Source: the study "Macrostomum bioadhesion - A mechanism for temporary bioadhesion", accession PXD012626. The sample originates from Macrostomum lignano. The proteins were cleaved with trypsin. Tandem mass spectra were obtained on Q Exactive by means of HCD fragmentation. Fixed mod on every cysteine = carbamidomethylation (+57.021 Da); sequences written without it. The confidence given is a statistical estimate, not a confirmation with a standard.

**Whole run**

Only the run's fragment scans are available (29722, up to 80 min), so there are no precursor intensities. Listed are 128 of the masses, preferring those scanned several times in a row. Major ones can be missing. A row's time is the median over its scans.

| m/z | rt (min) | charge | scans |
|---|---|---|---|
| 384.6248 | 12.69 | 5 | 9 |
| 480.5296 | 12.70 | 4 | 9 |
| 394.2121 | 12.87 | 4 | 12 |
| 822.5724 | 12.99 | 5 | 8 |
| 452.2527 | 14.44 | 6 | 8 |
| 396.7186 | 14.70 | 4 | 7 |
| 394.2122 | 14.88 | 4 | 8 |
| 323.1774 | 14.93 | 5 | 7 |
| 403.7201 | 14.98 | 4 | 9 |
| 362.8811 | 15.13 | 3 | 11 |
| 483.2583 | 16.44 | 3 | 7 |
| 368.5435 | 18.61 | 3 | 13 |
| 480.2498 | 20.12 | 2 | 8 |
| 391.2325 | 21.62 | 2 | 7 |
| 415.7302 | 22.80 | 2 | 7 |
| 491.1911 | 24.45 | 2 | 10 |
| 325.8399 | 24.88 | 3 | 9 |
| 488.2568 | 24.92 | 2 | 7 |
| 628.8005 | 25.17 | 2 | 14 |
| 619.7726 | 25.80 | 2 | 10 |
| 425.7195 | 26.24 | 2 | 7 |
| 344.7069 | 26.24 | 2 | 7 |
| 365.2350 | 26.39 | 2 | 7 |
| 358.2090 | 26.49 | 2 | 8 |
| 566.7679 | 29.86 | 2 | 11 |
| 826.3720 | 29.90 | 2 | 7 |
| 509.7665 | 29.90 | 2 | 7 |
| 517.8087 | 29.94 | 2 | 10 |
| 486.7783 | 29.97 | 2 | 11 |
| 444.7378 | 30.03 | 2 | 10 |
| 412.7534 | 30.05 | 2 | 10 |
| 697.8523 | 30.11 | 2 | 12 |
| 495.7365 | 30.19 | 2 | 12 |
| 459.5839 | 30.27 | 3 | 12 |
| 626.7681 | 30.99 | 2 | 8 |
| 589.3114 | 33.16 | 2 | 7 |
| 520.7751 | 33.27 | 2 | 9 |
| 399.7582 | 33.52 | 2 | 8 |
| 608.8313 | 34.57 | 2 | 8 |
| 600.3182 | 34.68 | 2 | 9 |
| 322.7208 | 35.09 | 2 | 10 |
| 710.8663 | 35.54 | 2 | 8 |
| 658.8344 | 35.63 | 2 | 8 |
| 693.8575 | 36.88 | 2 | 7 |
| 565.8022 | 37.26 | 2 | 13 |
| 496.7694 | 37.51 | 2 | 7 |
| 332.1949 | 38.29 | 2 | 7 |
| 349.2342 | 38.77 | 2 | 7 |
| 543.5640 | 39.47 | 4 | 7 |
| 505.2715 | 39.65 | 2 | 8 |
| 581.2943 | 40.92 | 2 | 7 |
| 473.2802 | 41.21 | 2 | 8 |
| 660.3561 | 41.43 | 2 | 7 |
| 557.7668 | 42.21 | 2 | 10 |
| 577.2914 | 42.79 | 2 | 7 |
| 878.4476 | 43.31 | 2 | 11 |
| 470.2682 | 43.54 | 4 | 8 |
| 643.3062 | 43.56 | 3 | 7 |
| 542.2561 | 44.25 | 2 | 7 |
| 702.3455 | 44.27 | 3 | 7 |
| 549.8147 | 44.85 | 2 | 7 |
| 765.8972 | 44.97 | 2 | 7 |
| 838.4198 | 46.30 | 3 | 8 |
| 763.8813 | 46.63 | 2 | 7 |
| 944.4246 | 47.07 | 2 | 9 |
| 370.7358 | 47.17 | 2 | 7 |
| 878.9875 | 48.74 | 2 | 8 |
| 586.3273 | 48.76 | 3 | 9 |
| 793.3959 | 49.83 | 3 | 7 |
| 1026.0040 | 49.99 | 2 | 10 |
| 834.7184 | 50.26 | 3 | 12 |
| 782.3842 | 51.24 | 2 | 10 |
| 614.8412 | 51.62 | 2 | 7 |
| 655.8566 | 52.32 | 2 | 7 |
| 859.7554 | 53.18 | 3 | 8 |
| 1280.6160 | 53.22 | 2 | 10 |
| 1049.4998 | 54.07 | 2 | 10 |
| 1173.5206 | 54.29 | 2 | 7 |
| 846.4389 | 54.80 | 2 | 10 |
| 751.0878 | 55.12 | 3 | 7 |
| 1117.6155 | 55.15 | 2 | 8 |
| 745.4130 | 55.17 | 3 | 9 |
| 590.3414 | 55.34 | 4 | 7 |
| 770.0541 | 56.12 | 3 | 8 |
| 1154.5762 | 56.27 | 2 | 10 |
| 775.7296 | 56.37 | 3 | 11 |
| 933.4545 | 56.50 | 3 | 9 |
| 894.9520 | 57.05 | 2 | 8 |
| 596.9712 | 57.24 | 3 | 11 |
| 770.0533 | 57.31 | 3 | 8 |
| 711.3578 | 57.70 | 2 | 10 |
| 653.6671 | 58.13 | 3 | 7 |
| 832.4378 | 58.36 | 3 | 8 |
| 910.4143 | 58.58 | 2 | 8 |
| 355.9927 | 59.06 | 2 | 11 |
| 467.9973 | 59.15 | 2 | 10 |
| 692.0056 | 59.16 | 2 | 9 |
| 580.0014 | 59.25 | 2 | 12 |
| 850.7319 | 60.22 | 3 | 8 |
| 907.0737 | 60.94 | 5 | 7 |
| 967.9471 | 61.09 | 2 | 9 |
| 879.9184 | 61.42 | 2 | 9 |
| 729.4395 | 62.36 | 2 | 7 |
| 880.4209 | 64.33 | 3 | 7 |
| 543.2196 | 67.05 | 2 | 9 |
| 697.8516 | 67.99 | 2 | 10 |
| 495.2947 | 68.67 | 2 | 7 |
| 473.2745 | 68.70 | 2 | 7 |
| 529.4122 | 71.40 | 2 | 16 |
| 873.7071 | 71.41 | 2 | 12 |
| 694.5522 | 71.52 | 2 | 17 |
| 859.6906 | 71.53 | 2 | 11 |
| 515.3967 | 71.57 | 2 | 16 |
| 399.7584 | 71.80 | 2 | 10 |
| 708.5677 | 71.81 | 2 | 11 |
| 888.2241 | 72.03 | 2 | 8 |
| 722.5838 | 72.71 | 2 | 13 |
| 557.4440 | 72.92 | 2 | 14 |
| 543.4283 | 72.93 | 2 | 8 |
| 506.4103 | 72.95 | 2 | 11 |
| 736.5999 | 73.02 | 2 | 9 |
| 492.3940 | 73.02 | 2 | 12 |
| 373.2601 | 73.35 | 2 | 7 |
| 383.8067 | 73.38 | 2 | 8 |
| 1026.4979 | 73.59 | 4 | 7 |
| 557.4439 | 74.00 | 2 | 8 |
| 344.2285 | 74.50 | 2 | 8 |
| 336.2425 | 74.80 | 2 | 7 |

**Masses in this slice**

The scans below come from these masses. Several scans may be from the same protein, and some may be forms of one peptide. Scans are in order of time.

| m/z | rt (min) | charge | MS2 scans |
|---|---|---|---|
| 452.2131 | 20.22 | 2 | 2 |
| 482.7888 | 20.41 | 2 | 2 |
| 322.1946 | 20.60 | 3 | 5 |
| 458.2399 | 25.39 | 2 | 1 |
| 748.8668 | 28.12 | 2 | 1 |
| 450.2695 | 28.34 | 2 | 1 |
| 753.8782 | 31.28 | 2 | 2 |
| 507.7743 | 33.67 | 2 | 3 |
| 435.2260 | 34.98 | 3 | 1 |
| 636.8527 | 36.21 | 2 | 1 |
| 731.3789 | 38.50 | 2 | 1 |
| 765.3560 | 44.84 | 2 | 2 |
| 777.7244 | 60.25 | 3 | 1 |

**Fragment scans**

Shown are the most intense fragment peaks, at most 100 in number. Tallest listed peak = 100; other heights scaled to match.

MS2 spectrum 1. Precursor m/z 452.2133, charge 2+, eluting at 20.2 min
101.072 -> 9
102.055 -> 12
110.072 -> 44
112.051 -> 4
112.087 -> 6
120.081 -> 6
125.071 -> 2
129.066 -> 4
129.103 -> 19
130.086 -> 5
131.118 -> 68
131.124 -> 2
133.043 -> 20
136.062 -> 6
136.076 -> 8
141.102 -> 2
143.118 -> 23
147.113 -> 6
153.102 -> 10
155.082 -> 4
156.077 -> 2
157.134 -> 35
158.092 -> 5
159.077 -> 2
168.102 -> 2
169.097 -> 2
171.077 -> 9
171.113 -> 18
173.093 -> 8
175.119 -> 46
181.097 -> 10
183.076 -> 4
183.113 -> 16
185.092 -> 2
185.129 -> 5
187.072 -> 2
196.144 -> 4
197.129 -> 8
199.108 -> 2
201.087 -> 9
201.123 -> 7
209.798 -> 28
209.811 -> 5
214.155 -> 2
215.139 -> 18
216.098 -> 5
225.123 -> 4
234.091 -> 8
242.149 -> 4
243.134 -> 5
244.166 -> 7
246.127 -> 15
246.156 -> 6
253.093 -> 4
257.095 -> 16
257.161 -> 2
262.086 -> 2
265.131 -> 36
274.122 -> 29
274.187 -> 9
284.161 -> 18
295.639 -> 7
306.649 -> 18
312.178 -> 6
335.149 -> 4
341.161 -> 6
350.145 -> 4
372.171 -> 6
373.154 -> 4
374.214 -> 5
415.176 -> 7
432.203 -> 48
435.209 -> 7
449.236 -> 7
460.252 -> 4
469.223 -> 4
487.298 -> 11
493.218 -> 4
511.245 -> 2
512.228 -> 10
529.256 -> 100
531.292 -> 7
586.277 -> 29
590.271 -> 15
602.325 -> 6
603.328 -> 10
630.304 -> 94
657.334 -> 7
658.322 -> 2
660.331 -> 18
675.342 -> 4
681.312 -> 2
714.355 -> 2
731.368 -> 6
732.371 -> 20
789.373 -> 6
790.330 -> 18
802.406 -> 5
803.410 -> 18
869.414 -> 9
Fragment annotation:
  175.119 y1
  335.149 y2
  432.203 y3
  529.256 y4
  265.131 y4²⁺
  630.304 y5
  790.330 y6
  274.122 b2
  158.092 y1-NH3
  415.176 y3-NH3
  511.245 y4-H2O
  512.228 y4-NH3
  306.649 y5-H2O²⁺
  246.127 a2
  112.087 R-NH3 immonium
  133.043 C(cam) immonium
Peptide candidates:
1. LCTPPCR (confidence 99%)
Source protein: Fucolectin tachylectin-4 pentraxin-1 domain-containing protein (BOX15_Mlig000828g6, A0A267FPF7)
Probable second peptide in the scan: VAEDIQAR/2 at m/z 451.24, with b2 171.113, y2 246.156, y3 374.214, y4 487.298, y5 602.325, y6 731.368, y7 802.406

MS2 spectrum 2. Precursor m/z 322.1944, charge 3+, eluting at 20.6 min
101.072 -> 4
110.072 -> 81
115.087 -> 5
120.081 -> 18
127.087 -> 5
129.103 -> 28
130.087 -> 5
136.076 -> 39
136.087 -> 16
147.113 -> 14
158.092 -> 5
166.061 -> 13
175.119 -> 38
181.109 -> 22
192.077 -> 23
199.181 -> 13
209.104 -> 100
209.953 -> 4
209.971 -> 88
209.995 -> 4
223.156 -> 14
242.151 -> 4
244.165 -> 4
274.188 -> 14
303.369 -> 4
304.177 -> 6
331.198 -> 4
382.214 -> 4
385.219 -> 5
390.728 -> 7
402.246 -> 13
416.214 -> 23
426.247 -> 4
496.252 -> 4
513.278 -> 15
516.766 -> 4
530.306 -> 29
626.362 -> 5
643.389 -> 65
Fragment annotation:
  175.119 y1
  274.188 y2
  402.246 y3
  530.306 y4
  643.389 y5
  390.728 y6²⁺
  426.247 y7²⁺
  158.092 y1-NH3
  385.219 y3-NH3
  513.278 y4-NH3
  626.362 y5-NH3
  382.214 y6-NH3²⁺
  304.177 b3-H2O
  101.072 Q immonium
  110.072 H immonium
Peptide candidates:
1. LAHIQQVR (confidence 99%)
Source protein: Fucolectin tachylectin-4 pentraxin-1 domain-containing protein (BOX15_Mlig000828g6, A0A267FPF7)

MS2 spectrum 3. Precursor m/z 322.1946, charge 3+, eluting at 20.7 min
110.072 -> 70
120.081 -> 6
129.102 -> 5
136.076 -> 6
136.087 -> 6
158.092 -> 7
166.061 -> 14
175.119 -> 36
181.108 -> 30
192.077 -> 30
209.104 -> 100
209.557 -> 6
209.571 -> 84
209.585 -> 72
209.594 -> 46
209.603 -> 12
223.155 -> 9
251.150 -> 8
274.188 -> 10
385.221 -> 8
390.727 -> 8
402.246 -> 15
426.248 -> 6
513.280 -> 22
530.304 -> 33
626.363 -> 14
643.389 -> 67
The same precursor as scan 2 and at about the same time. The peaks in common include that scan's y1, y2, y3, y4, y5, y6²⁺ and y7²⁺.
Fragment annotation:
  175.119 y1
  274.188 y2
  402.246 y3
  530.304 y4
  643.389 y5
  390.727 y6²⁺
  426.248 y7²⁺
  158.092 y1-NH3
  385.221 y3-NH3
  513.280 y4-NH3
  626.363 y5-NH3
  181.108 AH-CO internal
  209.104 AH internal
  223.155 HI-CO internal
  251.150 HI internal
  110.072 H immonium
Peptide candidates:
1. LAHIQQVR (confidence 99%)
Source protein: Fucolectin tachylectin-4 pentraxin-1 domain-containing protein (BOX15_Mlig000828g6, A0A267FPF7)

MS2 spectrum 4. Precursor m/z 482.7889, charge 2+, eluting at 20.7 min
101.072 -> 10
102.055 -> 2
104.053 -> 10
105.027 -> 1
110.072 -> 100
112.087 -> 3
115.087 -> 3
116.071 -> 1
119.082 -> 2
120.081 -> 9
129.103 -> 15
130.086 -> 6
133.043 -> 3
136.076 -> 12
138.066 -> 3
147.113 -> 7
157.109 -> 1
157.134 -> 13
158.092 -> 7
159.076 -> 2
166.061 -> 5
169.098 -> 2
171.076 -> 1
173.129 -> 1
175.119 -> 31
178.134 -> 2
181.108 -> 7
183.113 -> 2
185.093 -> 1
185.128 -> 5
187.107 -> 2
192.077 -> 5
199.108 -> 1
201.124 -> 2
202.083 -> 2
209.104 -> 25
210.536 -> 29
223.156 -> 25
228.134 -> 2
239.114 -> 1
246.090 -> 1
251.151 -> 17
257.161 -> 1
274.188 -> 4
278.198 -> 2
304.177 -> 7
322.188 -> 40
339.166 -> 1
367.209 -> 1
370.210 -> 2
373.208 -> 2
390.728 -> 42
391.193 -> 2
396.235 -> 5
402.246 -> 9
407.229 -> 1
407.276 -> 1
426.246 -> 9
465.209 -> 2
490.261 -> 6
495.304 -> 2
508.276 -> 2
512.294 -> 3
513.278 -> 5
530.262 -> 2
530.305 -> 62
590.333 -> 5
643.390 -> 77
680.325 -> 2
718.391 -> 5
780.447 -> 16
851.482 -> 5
Same neutral mass as scan 3, at another charge and at about the same time. Shared peaks include that scan's y1, y2, y3, y4, y5, y6²⁺ and y7²⁺.
Fragment annotation:
  175.119 y1
  274.188 y2
  402.246 y3
  530.305 y4
  643.390 y5
  780.447 y6
  390.728 y6²⁺
  851.482 y7
  426.246 y7²⁺
  185.128 b2
  322.188 b3
  157.109 y1-H2O
  158.092 y1-NH3
  257.161 y2-NH3
  512.294 y4-H2O
  513.278 y4-NH3
  304.177 b3-H2O
  157.134 a2
  181.108 AH-CO internal
  209.104 AH internal
  223.156 HI-CO internal
  228.134 QV internal
  251.151 HI internal
  370.210 IQQ internal
  101.072 Q immonium
  110.072 H immonium
  112.087 R-NH3 immonium
Peptide candidates:
1. LAHIQQVR (confidence 99%)
Source protein: Fucolectin tachylectin-4 pentraxin-1 domain-containing protein (BOX15_Mlig000828g6, A0A267FPF7)

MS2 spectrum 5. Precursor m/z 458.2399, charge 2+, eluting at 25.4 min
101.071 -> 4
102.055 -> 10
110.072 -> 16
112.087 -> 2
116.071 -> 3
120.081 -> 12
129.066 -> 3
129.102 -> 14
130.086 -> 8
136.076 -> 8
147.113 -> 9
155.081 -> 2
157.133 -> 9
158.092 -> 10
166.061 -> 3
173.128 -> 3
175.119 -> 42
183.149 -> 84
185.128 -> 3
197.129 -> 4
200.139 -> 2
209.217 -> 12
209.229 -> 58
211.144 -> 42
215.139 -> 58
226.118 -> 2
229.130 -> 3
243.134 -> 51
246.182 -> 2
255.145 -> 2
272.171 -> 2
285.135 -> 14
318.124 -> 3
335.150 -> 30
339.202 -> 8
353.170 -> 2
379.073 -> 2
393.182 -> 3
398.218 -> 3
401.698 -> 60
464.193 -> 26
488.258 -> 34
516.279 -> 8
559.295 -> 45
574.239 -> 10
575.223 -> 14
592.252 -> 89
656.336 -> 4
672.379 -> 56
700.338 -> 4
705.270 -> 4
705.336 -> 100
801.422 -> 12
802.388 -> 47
Fragment annotation:
  175.119 y1
  335.150 y2
  464.193 y3
  592.252 y4
  705.336 y5
  353.170 y5²⁺
  802.388 y6
  401.698 y6²⁺
  211.144 b2
  158.092 y1-NH3
  318.124 y2-NH3
  574.239 y4-H2O
  575.223 y4-NH3
  393.182 y6-NH3²⁺
  183.149 a2
  339.202 PLQ internal
  101.071 Q immonium
  102.055 E immonium
  112.087 R-NH3 immonium
Peptide candidates:
1. LPLQECR (confidence 99%)
Source protein: Fucolectin tachylectin-4 pentraxin-1 domain-containing protein (BOX15_Mlig000828g6, A0A267FPF7)

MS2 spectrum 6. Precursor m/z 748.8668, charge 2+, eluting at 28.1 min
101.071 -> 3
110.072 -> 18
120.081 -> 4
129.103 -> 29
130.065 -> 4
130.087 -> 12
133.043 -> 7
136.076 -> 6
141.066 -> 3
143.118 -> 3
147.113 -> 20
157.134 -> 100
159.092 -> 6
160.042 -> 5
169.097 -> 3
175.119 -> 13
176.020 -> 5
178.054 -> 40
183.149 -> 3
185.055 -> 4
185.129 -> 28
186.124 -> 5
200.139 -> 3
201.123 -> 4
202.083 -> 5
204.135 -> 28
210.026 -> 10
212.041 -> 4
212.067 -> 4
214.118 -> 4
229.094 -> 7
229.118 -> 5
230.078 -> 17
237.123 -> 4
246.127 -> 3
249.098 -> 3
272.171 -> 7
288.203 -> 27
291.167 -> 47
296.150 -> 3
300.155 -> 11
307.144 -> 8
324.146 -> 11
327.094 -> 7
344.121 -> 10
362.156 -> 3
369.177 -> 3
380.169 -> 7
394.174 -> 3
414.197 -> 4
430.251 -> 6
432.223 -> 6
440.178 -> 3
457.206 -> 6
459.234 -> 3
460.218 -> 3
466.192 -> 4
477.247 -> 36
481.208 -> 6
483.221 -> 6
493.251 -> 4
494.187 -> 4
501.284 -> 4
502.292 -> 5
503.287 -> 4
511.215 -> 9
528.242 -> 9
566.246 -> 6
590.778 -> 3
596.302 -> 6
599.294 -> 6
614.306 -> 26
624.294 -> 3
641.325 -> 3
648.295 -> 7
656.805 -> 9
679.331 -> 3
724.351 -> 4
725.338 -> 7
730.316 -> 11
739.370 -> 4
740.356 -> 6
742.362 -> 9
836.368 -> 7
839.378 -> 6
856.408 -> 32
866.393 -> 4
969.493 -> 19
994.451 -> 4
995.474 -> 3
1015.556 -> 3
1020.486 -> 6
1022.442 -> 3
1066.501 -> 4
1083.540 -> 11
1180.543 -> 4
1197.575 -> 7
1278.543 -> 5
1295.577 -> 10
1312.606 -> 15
Fragment annotation:
  147.113 y1
  204.135 y2
  291.167 y3
  477.247 y4
  614.306 y5
  742.362 y6
  856.408 y7
  969.493 y8
  1083.540 y9
  1197.575 y10
  599.294 y10²⁺
  1312.606 y11
  656.805 y11²⁺
  185.129 b2
  300.155 b3
  414.197 b4
  528.242 b5
  641.325 b6
  1020.486 b9
  129.103 y1-H2O
  130.087 y1-NH3
  186.124 y2-H2O
  459.234 y4-H2O
  460.218 y4-NH3
  724.351 y6-H2O
  725.338 y6-NH3
  839.378 y7-NH3
  1066.501 y9-NH3
  1180.543 y10-NH3
  590.778 y10-NH3²⁺
  1295.577 y11-NH3
  648.295 y11-NH3²⁺
  511.215 b5-NH3
  624.294 b6-NH3
  866.393 b8-NH3
  157.134 a2
  740.356 p-NH3²⁺
  201.123 ID-CO internal
  202.083 DN-CO internal
  229.094 NN internal
  229.118 ID internal
  230.078 DN internal
  296.150 HW-CO internal
  324.146 HW internal
  344.121 DNN internal
  380.169 NQH internal
  457.206 IDNN internal
  493.251 LNQH internal
  566.246 NQHW internal
  101.071 Q immonium
  110.072 H immonium
  159.092 W immonium
Peptide candidates:
1. AIDNNLNQHWSGK (confidence 99%)
Source protein: Fucolectin tachylectin-4 pentraxin-1 domain-containing protein (BOX15_Mlig000828g6, A0A267FPF7)

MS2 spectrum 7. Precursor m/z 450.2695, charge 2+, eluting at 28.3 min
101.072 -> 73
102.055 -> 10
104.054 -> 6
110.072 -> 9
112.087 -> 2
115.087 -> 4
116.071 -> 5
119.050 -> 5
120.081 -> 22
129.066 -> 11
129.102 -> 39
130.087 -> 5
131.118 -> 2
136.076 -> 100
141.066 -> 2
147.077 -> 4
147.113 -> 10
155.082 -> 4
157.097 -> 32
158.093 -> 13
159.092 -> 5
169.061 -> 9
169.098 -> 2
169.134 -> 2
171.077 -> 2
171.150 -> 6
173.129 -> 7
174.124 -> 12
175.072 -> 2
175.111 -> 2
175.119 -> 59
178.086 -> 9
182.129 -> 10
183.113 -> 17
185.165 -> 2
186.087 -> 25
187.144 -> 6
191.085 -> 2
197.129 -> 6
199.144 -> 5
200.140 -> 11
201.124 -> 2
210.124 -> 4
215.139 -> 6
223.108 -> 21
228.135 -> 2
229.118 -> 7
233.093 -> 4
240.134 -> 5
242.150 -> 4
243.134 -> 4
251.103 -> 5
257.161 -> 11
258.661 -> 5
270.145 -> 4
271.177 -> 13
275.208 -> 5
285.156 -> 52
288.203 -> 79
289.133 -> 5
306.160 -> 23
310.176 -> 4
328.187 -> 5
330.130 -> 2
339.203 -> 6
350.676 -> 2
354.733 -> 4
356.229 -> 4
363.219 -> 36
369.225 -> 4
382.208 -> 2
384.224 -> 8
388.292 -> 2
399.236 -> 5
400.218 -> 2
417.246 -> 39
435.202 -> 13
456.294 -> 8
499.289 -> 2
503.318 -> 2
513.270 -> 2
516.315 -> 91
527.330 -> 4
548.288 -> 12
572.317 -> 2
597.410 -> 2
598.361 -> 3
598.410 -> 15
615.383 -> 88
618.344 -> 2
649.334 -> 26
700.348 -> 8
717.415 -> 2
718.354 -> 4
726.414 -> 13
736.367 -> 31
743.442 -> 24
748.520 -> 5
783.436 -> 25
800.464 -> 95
Fragment annotation:
  175.119 y1
  288.203 y2
  417.246 y3
  516.315 y4
  258.661 y4²⁺
  615.383 y5
  743.442 y6
  800.464 y7
  157.097 b2
  285.156 b3
  384.224 b4
  158.093 y1-NH3
  271.177 y2-NH3
  399.236 y3-H2O
  400.218 y3-NH3
  499.289 y4-NH3
  598.361 y5-NH3
  726.414 y6-NH3
  363.219 y6-H2O²⁺
  783.436 y7-NH3
  129.102 a2
  257.161 a3
  356.229 a4
  171.150 VV-CO internal
  186.087 GQ internal
  199.144 VV internal
  200.140 QV-CO internal
  201.124 VE-CO internal
  215.139 EI-CO internal
  228.135 QV internal
  229.118 VE internal
  243.134 EI internal
  310.176 VVE-H2O internal
  328.187 VVE internal
  101.072 Q immonium
  102.055 E immonium
  112.087 R-NH3 immonium
Peptide candidates:
1. VGQVVEIR (confidence 99%)
Source protein: Fucolectin tachylectin-4 pentraxin-1 domain-containing protein (BOX15_Mlig000828g6, A0A267FPF7)
Probable second peptide in the scan: SSLQSQVDDLKK/3 at m/z 449.91, with y1 147.113, b2 175.072, y2 275.208, y3 388.292, y4 503.318, y5 618.344, y6 717.415

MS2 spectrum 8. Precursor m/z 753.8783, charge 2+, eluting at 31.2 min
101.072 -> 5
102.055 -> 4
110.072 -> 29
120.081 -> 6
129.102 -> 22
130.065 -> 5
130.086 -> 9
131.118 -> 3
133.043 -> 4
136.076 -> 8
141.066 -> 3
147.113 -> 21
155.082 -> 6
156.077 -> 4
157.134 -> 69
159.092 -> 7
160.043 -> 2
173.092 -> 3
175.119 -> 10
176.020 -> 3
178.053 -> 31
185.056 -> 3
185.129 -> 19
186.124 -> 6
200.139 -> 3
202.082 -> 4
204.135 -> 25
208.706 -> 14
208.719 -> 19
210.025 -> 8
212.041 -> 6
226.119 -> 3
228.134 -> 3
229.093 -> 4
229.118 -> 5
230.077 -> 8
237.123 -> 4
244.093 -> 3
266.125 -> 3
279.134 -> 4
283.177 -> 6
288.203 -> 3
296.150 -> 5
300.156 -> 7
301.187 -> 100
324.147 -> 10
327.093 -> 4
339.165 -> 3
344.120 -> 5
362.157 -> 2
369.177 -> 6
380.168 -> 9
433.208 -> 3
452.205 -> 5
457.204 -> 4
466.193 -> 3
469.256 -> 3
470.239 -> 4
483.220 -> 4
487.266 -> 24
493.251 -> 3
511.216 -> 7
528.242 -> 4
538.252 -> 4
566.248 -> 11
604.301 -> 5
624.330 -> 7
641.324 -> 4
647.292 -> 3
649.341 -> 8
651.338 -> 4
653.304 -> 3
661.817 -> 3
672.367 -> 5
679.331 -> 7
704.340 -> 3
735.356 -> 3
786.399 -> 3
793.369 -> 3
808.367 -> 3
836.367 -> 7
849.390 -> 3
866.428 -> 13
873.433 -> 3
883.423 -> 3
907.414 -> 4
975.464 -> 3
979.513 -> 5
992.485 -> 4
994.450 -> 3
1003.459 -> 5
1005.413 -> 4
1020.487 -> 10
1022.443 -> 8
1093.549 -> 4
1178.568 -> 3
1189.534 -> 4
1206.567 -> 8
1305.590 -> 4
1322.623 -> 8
Fragment annotation:
  147.113 y1
  204.135 y2
  301.187 y3
  487.266 y4
  624.330 y5
  866.428 y7
  979.513 y8
  1093.549 y9
  604.301 y10²⁺
  1322.623 y11
  661.817 y11²⁺
  185.129 b2
  300.156 b3
  528.242 b5
  641.324 b6
  883.423 b8
  1020.487 b9
  1206.567 b10
  129.102 y1-H2O
  130.086 y1-NH3
  186.124 y2-H2O
  283.177 y3-H2O
  469.256 y4-H2O
  470.239 y4-NH3
  735.356 y6-NH3
  1305.590 y11-NH3
  653.304 y11-NH3²⁺
  511.216 b5-NH3
  1003.459 b9-NH3
  1189.534 b10-NH3
  157.134 a2
  992.485 a9
  1178.568 a10
  155.082 PG internal
  200.139 NL-CO internal
  202.082 DN-CO internal
  228.134 NL internal
  229.093 NN internal
  229.118 ID internal
  230.077 DN internal
  266.125 QH internal
  296.150 HW-CO internal
  324.147 HW internal
  344.120 DNN internal
  380.168 NQH internal
  452.205 QHW internal
  457.204 IDNN internal
  493.251 LNQH internal
  566.248 NQHW internal
  101.072 Q immonium
  110.072 H immonium
  159.092 W immonium
Peptide candidates:
1. AIDNNLNQHWPGK (confidence 99%)
Source protein: Fucolectin tachylectin-4 pentraxin-1 domain-containing protein (BOX15_Mlig000828g6, A0A267FPF7)

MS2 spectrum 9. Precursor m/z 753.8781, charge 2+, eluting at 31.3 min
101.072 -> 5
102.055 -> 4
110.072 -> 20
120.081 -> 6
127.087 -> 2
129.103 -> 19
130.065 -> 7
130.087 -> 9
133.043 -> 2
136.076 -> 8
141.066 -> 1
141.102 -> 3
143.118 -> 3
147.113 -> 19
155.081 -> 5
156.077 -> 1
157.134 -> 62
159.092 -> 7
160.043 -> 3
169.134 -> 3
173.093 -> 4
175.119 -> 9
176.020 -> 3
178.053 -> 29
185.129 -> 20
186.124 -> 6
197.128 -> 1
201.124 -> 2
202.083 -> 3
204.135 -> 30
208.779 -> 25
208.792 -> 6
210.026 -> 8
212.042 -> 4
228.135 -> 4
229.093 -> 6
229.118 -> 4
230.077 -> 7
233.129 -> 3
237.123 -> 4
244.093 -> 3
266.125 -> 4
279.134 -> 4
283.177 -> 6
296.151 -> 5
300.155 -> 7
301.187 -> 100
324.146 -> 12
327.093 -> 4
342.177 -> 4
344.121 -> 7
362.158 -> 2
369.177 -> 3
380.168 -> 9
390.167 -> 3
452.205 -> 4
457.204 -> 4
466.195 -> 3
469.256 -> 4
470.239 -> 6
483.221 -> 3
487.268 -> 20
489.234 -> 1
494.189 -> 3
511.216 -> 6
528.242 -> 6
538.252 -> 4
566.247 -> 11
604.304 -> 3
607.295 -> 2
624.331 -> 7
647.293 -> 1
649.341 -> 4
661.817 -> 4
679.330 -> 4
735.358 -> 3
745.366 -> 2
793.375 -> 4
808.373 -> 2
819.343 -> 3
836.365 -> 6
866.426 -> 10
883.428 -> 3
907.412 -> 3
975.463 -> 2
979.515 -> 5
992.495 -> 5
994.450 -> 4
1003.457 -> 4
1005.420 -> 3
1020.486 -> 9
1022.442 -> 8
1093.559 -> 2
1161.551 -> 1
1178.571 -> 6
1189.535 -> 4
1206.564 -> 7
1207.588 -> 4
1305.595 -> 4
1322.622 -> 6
Same precursor as scan 8 and at about the same time. Recurring here: scan 8's y4, y5, y7, y8, y9, y10²⁺, y11 and y11²⁺.
Fragment annotation:
  147.113 y1
  204.135 y2
  301.187 y3
  487.268 y4
  624.331 y5
  866.426 y7
  979.515 y8
  1093.559 y9
  1207.588 y10
  604.304 y10²⁺
  1322.622 y11
  661.817 y11²⁺
  185.129 b2
  300.155 b3
  528.242 b5
  883.428 b8
  1020.486 b9
  1206.564 b10
  129.103 y1-H2O
  130.087 y1-NH3
  186.124 y2-H2O
  283.177 y3-H2O
  469.256 y4-H2O
  470.239 y4-NH3
  607.295 y5-NH3
  735.358 y6-NH3
  1305.595 y11-NH3
  511.216 b5-NH3
  1003.457 b9-NH3
  1189.535 b10-NH3
  157.134 a2
  992.495 a9
  1178.571 a10
  745.366 p-NH3²⁺
  127.087 PG-CO internal
  155.081 PG internal
  201.124 ID-CO internal
  202.083 DN-CO internal
  228.135 NL internal
  229.093 NN internal
  229.118 ID internal
  230.077 DN internal
  266.125 QH internal
  296.151 HW-CO internal
  324.146 HW internal
  342.177 NNL internal
  344.121 DNN internal
  380.168 NQH internal
  452.205 QHW internal
  457.204 IDNN internal
  566.247 NQHW internal
  101.072 Q immonium
  110.072 H immonium
  159.092 W immonium
Peptide candidates:
1. AIDNNLNQHWPGK (confidence 99%)
Source protein: Fucolectin tachylectin-4 pentraxin-1 domain-containing protein (BOX15_Mlig000828g6, A0A267FPF7)

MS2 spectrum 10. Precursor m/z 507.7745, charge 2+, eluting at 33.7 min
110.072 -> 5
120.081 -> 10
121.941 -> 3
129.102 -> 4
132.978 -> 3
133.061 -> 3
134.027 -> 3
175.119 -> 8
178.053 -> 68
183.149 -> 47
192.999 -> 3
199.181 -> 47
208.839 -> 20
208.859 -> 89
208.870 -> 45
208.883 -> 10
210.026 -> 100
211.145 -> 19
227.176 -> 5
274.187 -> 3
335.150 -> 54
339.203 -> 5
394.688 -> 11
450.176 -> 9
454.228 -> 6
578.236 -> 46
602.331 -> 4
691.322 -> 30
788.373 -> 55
Fragment annotation:
  175.119 y1
  335.150 y2
  450.176 y3
  578.236 y4
  691.322 y5
  788.373 y6
  394.688 y6²⁺
  227.176 b2
  199.181 a2
  339.203 PLQ internal
  454.228 PLQD internal
Peptide candidates:
1. LLPLQDCR (confidence 99%)
Source protein: Fucolectin tachylectin-4 pentraxin-1 domain-containing protein (BOX15_Mlig000828g6, A0A267FPF7)

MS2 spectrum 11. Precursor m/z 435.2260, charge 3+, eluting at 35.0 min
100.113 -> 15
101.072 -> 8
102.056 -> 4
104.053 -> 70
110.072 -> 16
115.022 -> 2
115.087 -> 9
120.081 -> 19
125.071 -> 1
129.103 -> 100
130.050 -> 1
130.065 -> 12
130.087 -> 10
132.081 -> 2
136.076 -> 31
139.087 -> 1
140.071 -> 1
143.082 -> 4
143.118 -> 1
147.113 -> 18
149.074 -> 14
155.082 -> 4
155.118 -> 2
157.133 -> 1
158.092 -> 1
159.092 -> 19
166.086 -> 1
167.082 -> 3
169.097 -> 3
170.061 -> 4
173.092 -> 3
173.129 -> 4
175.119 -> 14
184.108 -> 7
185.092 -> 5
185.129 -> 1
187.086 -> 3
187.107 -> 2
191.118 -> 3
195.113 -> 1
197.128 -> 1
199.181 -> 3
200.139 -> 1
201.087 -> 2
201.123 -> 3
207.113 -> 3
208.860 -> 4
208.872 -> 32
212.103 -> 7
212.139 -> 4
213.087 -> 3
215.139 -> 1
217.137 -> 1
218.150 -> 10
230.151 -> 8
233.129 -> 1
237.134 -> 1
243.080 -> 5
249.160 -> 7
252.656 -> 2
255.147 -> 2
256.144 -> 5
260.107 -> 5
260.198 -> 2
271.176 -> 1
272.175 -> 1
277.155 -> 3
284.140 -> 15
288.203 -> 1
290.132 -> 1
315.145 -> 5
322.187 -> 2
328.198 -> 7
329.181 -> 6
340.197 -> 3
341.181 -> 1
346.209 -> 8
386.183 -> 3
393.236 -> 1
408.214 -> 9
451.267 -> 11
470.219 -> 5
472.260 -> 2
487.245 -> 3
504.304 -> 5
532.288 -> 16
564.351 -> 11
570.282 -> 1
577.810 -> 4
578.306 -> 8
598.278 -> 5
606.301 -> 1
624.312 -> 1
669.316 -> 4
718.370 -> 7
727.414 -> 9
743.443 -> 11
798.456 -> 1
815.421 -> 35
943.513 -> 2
Fragment annotation:
  147.113 y1
  218.150 y2
  346.209 y3
  532.288 y4
  718.370 y5
  815.421 y6
  408.214 y6²⁺
  943.513 y7
  472.260 y7²⁺
  260.107 b2
  129.103 y1-H2O
  130.087 y1-NH3
  200.139 y2-H2O
  201.123 y2-NH3
  328.198 y3-H2O
  329.181 y3-NH3
  577.810 y9-H2O²⁺
  578.306 y9-NH3²⁺
  243.080 b2-NH3
  570.282 b9-H2O²⁺
  386.183 WQA internal
  470.219 PWW internal
  598.278 PWWQ internal
  669.316 PWWQA internal
  101.072 Q immonium
  104.053 M immonium
  159.092 W immonium
Peptide candidates:
1. MQTKPWWQAK (confidence 99%)
Source protein: Fucolectin tachylectin-4 pentraxin-1 domain-containing protein (BOX15_Mlig000828g6, A0A267FPF7)

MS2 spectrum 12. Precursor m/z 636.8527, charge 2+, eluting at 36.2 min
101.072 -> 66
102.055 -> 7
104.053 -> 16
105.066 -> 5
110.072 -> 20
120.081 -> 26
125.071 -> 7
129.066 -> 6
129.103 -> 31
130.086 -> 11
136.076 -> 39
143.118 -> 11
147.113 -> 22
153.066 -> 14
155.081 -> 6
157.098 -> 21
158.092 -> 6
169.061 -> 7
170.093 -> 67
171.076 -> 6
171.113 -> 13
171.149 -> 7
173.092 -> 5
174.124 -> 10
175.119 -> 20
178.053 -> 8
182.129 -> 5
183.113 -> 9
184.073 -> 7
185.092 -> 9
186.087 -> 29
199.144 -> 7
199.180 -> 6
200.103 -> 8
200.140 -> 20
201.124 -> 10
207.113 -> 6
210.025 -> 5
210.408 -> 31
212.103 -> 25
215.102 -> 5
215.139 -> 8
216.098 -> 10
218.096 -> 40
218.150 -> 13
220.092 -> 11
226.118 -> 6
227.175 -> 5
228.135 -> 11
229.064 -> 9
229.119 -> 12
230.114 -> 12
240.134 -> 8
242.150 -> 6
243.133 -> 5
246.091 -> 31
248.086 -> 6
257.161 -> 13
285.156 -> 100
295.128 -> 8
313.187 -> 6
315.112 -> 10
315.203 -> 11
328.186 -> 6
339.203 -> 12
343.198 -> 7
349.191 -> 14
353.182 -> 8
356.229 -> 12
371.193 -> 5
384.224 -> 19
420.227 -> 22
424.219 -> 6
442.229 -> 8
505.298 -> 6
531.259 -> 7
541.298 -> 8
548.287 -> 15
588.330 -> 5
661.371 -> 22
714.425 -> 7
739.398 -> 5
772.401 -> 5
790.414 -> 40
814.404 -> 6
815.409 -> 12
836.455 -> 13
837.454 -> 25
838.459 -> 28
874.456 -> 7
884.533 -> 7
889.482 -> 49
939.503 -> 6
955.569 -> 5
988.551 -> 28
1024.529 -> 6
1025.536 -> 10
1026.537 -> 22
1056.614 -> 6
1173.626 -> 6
Fragment annotation:
  147.113 y1
  218.150 y2
  349.191 y3
  420.227 y4
  548.287 y5
  661.371 y6
  790.414 y7
  889.482 y8
  988.551 y9
  1173.626 y11
  157.098 b2
  285.156 b3
  384.224 b4
  130.086 y1-NH3
  200.140 y2-H2O
  201.124 y2-NH3
  531.259 y5-NH3
  772.401 y7-H2O
  836.455 b8-NH3
  129.103 a2
  257.161 a3
  356.229 a4
  313.187 IQA internal
  328.186 VVE internal
  353.182 EIQ-H2O internal
  371.193 EIQ internal
  442.229 EIQA internal
  101.072 Q immonium
  102.055 E immonium
  104.053 M immonium
Peptide candidates:
1. VGQVVEIQAMAK (confidence 99%)
Source protein: Fucolectin tachylectin-4 pentraxin-1 domain-containing protein (BOX15_Mlig000828g6, A0A267FPF7)

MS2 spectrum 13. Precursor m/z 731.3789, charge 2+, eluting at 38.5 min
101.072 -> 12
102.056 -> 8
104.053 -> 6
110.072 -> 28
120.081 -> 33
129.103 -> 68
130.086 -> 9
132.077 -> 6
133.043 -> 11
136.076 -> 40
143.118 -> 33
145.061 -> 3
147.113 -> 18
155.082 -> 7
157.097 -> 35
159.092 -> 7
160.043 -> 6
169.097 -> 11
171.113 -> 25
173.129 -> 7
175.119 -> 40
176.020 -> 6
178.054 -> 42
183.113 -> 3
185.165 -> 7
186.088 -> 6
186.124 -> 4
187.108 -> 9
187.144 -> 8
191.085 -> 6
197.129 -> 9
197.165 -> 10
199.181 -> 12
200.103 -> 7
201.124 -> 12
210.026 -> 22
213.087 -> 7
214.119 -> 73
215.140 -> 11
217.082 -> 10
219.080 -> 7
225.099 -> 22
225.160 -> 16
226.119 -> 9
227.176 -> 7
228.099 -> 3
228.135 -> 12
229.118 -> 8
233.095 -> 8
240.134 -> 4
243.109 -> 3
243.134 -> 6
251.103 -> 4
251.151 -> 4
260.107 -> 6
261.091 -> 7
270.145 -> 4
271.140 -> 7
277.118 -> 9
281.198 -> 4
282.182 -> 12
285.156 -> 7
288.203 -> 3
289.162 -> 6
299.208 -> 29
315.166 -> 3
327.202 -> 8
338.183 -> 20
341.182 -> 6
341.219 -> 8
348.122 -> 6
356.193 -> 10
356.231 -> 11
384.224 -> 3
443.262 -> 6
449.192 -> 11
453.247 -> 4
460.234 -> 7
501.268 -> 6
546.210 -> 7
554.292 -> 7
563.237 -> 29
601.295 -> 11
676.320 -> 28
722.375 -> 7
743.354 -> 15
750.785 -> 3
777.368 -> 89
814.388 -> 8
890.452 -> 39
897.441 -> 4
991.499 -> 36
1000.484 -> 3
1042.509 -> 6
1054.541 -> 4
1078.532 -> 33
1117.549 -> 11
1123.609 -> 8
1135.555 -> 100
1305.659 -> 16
Fragment annotation:
  175.119 y1
  289.162 y2
  449.192 y3
  563.237 y4
  676.320 y5
  777.368 y6
  890.452 y7
  991.499 y8
  1078.532 y9
  1135.555 y10
  1305.659 y12
  157.097 b2
  214.119 b3
  327.202 b4
  384.224 b5
  546.210 y4-NH3
  1117.549 y10-H2O
  453.247 b6-H2O
  554.292 b7-H2O
  129.103 a2
  186.124 a3
  299.208 a4
  356.231 a5
  722.375 p-H2O²⁺
  143.118 GL-CO internal
  145.061 GS internal
  171.113 GL internal
  187.144 TI-CO internal
  197.129 TI-H2O internal
  215.140 TI internal
  228.135 LN internal
  315.166 GLGS internal
  133.043 C(cam) immonium
Peptide candidates:
1. GVGLGSTITLNCNR (confidence 99%)
Source protein: Fucolectin tachylectin-4 pentraxin-1 domain-containing protein (BOX15_Mlig000828g6, A0A267FPF7)

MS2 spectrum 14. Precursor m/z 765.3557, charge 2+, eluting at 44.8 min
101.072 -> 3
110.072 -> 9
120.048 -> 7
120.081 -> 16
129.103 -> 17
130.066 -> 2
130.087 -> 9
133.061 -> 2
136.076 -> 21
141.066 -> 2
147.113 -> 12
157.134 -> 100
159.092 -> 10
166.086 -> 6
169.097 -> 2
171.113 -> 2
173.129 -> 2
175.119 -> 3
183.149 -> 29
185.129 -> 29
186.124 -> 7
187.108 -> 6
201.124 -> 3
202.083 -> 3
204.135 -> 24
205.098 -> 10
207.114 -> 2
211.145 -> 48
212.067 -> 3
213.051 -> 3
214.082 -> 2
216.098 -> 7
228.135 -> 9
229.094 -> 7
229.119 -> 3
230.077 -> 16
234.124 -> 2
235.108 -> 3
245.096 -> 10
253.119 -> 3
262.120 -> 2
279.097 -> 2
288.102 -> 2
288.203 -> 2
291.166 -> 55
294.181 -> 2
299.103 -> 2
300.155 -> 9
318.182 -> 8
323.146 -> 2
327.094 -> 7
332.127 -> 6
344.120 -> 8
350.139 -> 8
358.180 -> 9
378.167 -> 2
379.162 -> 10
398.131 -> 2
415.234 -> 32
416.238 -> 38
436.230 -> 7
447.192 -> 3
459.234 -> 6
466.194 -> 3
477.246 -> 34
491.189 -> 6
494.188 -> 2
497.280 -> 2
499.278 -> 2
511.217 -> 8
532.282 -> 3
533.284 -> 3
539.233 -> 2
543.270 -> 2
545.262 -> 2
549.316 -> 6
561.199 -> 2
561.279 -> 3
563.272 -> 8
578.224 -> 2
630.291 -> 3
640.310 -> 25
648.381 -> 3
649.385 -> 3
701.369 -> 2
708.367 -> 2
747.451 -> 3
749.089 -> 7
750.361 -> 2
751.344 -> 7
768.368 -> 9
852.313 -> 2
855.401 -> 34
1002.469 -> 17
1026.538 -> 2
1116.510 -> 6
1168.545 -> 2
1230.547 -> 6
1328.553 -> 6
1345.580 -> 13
Fragment annotation:
  147.113 y1
  204.135 y2
  291.166 y3
  477.246 y4
  640.310 y5
  768.368 y6
  855.401 y7
  1002.469 y8
  1116.510 y9
  1230.547 y10
  1345.580 y11
  185.129 b2
  300.155 b3
  129.103 y1-H2O
  130.087 y1-NH3
  186.124 y2-H2O
  187.108 y2-NH3
  459.234 y4-H2O
  750.361 y6-H2O
  751.344 y6-NH3
  1328.553 y11-NH3
  511.217 b5-NH3
  157.134 a2
  201.124 ID-CO internal
  202.083 DN-CO internal
  207.114 FS-CO internal
  216.098 SQ internal
  229.094 NN internal
  229.119 ID internal
  230.077 DN internal
  234.124 NF-CO internal
  235.108 FS internal
  262.120 NF internal
  344.120 DNN internal
  379.162 SQY internal
  491.189 DNNF internal
  101.072 Q immonium
  120.081 F immonium
  136.076 Y immonium
  159.092 W immonium
Peptide candidates:
1. AIDNNFSQYWSGK (confidence 99%)
Source protein: Fucolectin tachylectin-4 pentraxin-1 domain-containing protein (BOX15_Mlig000828g6, A0A267FPF7)

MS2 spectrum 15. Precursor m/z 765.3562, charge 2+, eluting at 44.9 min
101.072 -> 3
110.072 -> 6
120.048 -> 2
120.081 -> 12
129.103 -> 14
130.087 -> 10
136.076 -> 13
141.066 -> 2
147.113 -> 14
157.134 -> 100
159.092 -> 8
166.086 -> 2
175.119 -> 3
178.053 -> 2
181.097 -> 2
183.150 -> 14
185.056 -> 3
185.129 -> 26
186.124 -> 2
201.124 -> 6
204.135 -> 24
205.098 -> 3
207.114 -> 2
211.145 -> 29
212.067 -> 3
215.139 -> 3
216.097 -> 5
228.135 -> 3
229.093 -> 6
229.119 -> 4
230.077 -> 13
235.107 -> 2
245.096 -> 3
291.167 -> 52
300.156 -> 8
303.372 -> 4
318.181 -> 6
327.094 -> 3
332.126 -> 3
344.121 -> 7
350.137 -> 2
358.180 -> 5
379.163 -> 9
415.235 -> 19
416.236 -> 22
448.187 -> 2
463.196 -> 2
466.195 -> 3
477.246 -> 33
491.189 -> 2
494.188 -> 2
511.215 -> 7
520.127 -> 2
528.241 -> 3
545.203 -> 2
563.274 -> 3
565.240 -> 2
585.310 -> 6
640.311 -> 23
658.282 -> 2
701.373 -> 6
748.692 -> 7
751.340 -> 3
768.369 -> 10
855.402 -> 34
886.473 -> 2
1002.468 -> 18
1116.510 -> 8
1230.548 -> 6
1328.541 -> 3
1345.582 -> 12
Same precursor as scan 14 and at about the same time. Recurring here: scan 14's y4, y5, y6, y7, y8, y9, y10 and y11.
Fragment annotation:
  147.113 y1
  204.135 y2
  291.167 y3
  477.246 y4
  640.311 y5
  768.369 y6
  855.402 y7
  1002.468 y8
  1116.510 y9
  1230.548 y10
  1345.582 y11
  185.129 b2
  300.156 b3
  528.241 b5
  129.103 y1-H2O
  130.087 y1-NH3
  186.124 y2-H2O
  751.340 y6-NH3
  511.215 b5-NH3
  658.282 b6-NH3
  157.134 a2
  201.124 ID-CO internal
  207.114 FS-CO internal
  216.097 SQ internal
  229.093 NN internal
  229.119 ID internal
  230.077 DN internal
  235.107 FS internal
  344.121 DNN internal
  379.163 SQY internal
  463.196 NNFS internal
  491.189 DNNF internal
  565.240 SQYW internal
  101.072 Q immonium
  120.081 F immonium
  136.076 Y immonium
  159.092 W immonium
Peptide candidates:
1. AIDNNFSQYWSGK (confidence 99%)
Source protein: Fucolectin tachylectin-4 pentraxin-1 domain-containing protein (BOX15_Mlig000828g6, A0A267FPF7)

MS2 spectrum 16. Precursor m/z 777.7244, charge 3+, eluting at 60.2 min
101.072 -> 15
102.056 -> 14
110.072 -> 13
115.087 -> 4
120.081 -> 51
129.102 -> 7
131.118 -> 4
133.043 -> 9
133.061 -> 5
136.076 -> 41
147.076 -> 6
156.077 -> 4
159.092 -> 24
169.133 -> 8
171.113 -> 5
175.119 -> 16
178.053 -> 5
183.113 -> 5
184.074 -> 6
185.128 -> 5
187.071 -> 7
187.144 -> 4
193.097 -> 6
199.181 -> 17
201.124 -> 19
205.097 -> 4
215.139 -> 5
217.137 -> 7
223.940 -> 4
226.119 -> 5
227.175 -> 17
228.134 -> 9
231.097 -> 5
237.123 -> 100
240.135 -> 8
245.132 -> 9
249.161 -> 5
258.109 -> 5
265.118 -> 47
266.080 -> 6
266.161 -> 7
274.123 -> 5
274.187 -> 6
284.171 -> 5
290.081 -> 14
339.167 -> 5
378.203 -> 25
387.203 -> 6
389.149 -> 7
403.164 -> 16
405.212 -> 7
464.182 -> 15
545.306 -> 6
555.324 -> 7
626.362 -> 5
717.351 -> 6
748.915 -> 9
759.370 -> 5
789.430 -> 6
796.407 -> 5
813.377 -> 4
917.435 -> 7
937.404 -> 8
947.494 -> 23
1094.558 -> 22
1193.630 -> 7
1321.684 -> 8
Fragment annotation:
  284.171 y2
  555.324 y5
  626.362 y6
  789.430 y7
  947.494 y9
  1094.558 y10
  1193.630 y11
  1321.684 y12
  265.118 b2
  378.203 b3
  129.102 y1-H2O
  266.161 y2-H2O
  237.123 a2
  183.113 SL-H2O internal
  185.128 LA internal
  201.124 SL internal
  205.097 FG internal
  217.137 LM-CO internal
  228.134 VQ internal
  245.132 LM internal
  274.123 LC internal
  290.081 CE internal
  389.149 CEV internal
  403.164 LCE internal
  405.212 VFGT internal
  101.072 Q immonium
  102.056 E immonium
  110.072 H immonium
  120.081 F immonium
  133.043 C(cam) immonium
  136.076 Y immonium
Peptide candidates:
1. TYLMLCEVQVFGTYASLAHK (confidence 99%)
Source protein: Fucolectin tachylectin-4 pentraxin-1 domain-containing protein (BOX15_Mlig000828g6, A0A267FPF7)

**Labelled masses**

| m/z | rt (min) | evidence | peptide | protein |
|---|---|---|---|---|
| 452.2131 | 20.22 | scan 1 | LCTPPCR | Fucolectin tachylectin-4 pentraxin-1 domain-containing protein (A0A267FPF7) |
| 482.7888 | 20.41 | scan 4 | LAHIQQVR | Fucolectin tachylectin-4 pentraxin-1 domain-containing protein (A0A267FPF7) |
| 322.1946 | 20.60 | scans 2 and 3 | LAHIQQVR | Fucolectin tachylectin-4 pentraxin-1 domain-containing protein (A0A267FPF7) |
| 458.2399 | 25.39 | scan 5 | LPLQECR | Fucolectin tachylectin-4 pentraxin-1 domain-containing protein (A0A267FPF7) |
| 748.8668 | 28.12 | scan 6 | AIDNNLNQHWSGK | Fucolectin tachylectin-4 pentraxin-1 domain-containing protein (A0A267FPF7) |
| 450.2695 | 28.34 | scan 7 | VGQVVEIR | Fucolectin tachylectin-4 pentraxin-1 domain-containing protein (A0A267FPF7) |
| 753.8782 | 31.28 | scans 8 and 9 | AIDNNLNQHWPGK | Fucolectin tachylectin-4 pentraxin-1 domain-containing protein (A0A267FPF7) |
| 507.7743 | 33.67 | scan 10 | LLPLQDCR | Fucolectin tachylectin-4 pentraxin-1 domain-containing protein (A0A267FPF7) |
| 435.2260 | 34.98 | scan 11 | MQTKPWWQAK | Fucolectin tachylectin-4 pentraxin-1 domain-containing protein (A0A267FPF7) |
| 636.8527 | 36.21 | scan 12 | VGQVVEIQAMAK | Fucolectin tachylectin-4 pentraxin-1 domain-containing protein (A0A267FPF7) |
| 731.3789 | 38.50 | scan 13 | GVGLGSTITLNCNR | Fucolectin tachylectin-4 pentraxin-1 domain-containing protein (A0A267FPF7) |
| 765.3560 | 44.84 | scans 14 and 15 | AIDNNFSQYWSGK | Fucolectin tachylectin-4 pentraxin-1 domain-containing protein (A0A267FPF7) |
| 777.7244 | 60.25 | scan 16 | TYLMLCEVQVFGTYASLAHK | Fucolectin tachylectin-4 pentraxin-1 domain-containing protein (A0A267FPF7) |

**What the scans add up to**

- Scans 1, 2, 3, 4, 5, 6, 7, 8, 9, 10, 11, 12, 13, 14, 15 and 16: 12 peptides of Fucolectin tachylectin-4 pentraxin-1 domain-containing protein (BOX15_Mlig000828g6, A0A267FPF7). These scans cover residues 176-188, 208-215, 220-226, 246-259, 273-292, 296-302, 313-325, 398-405, 432-439, 450-462, 534-545 and 606-615 of its 826 residues.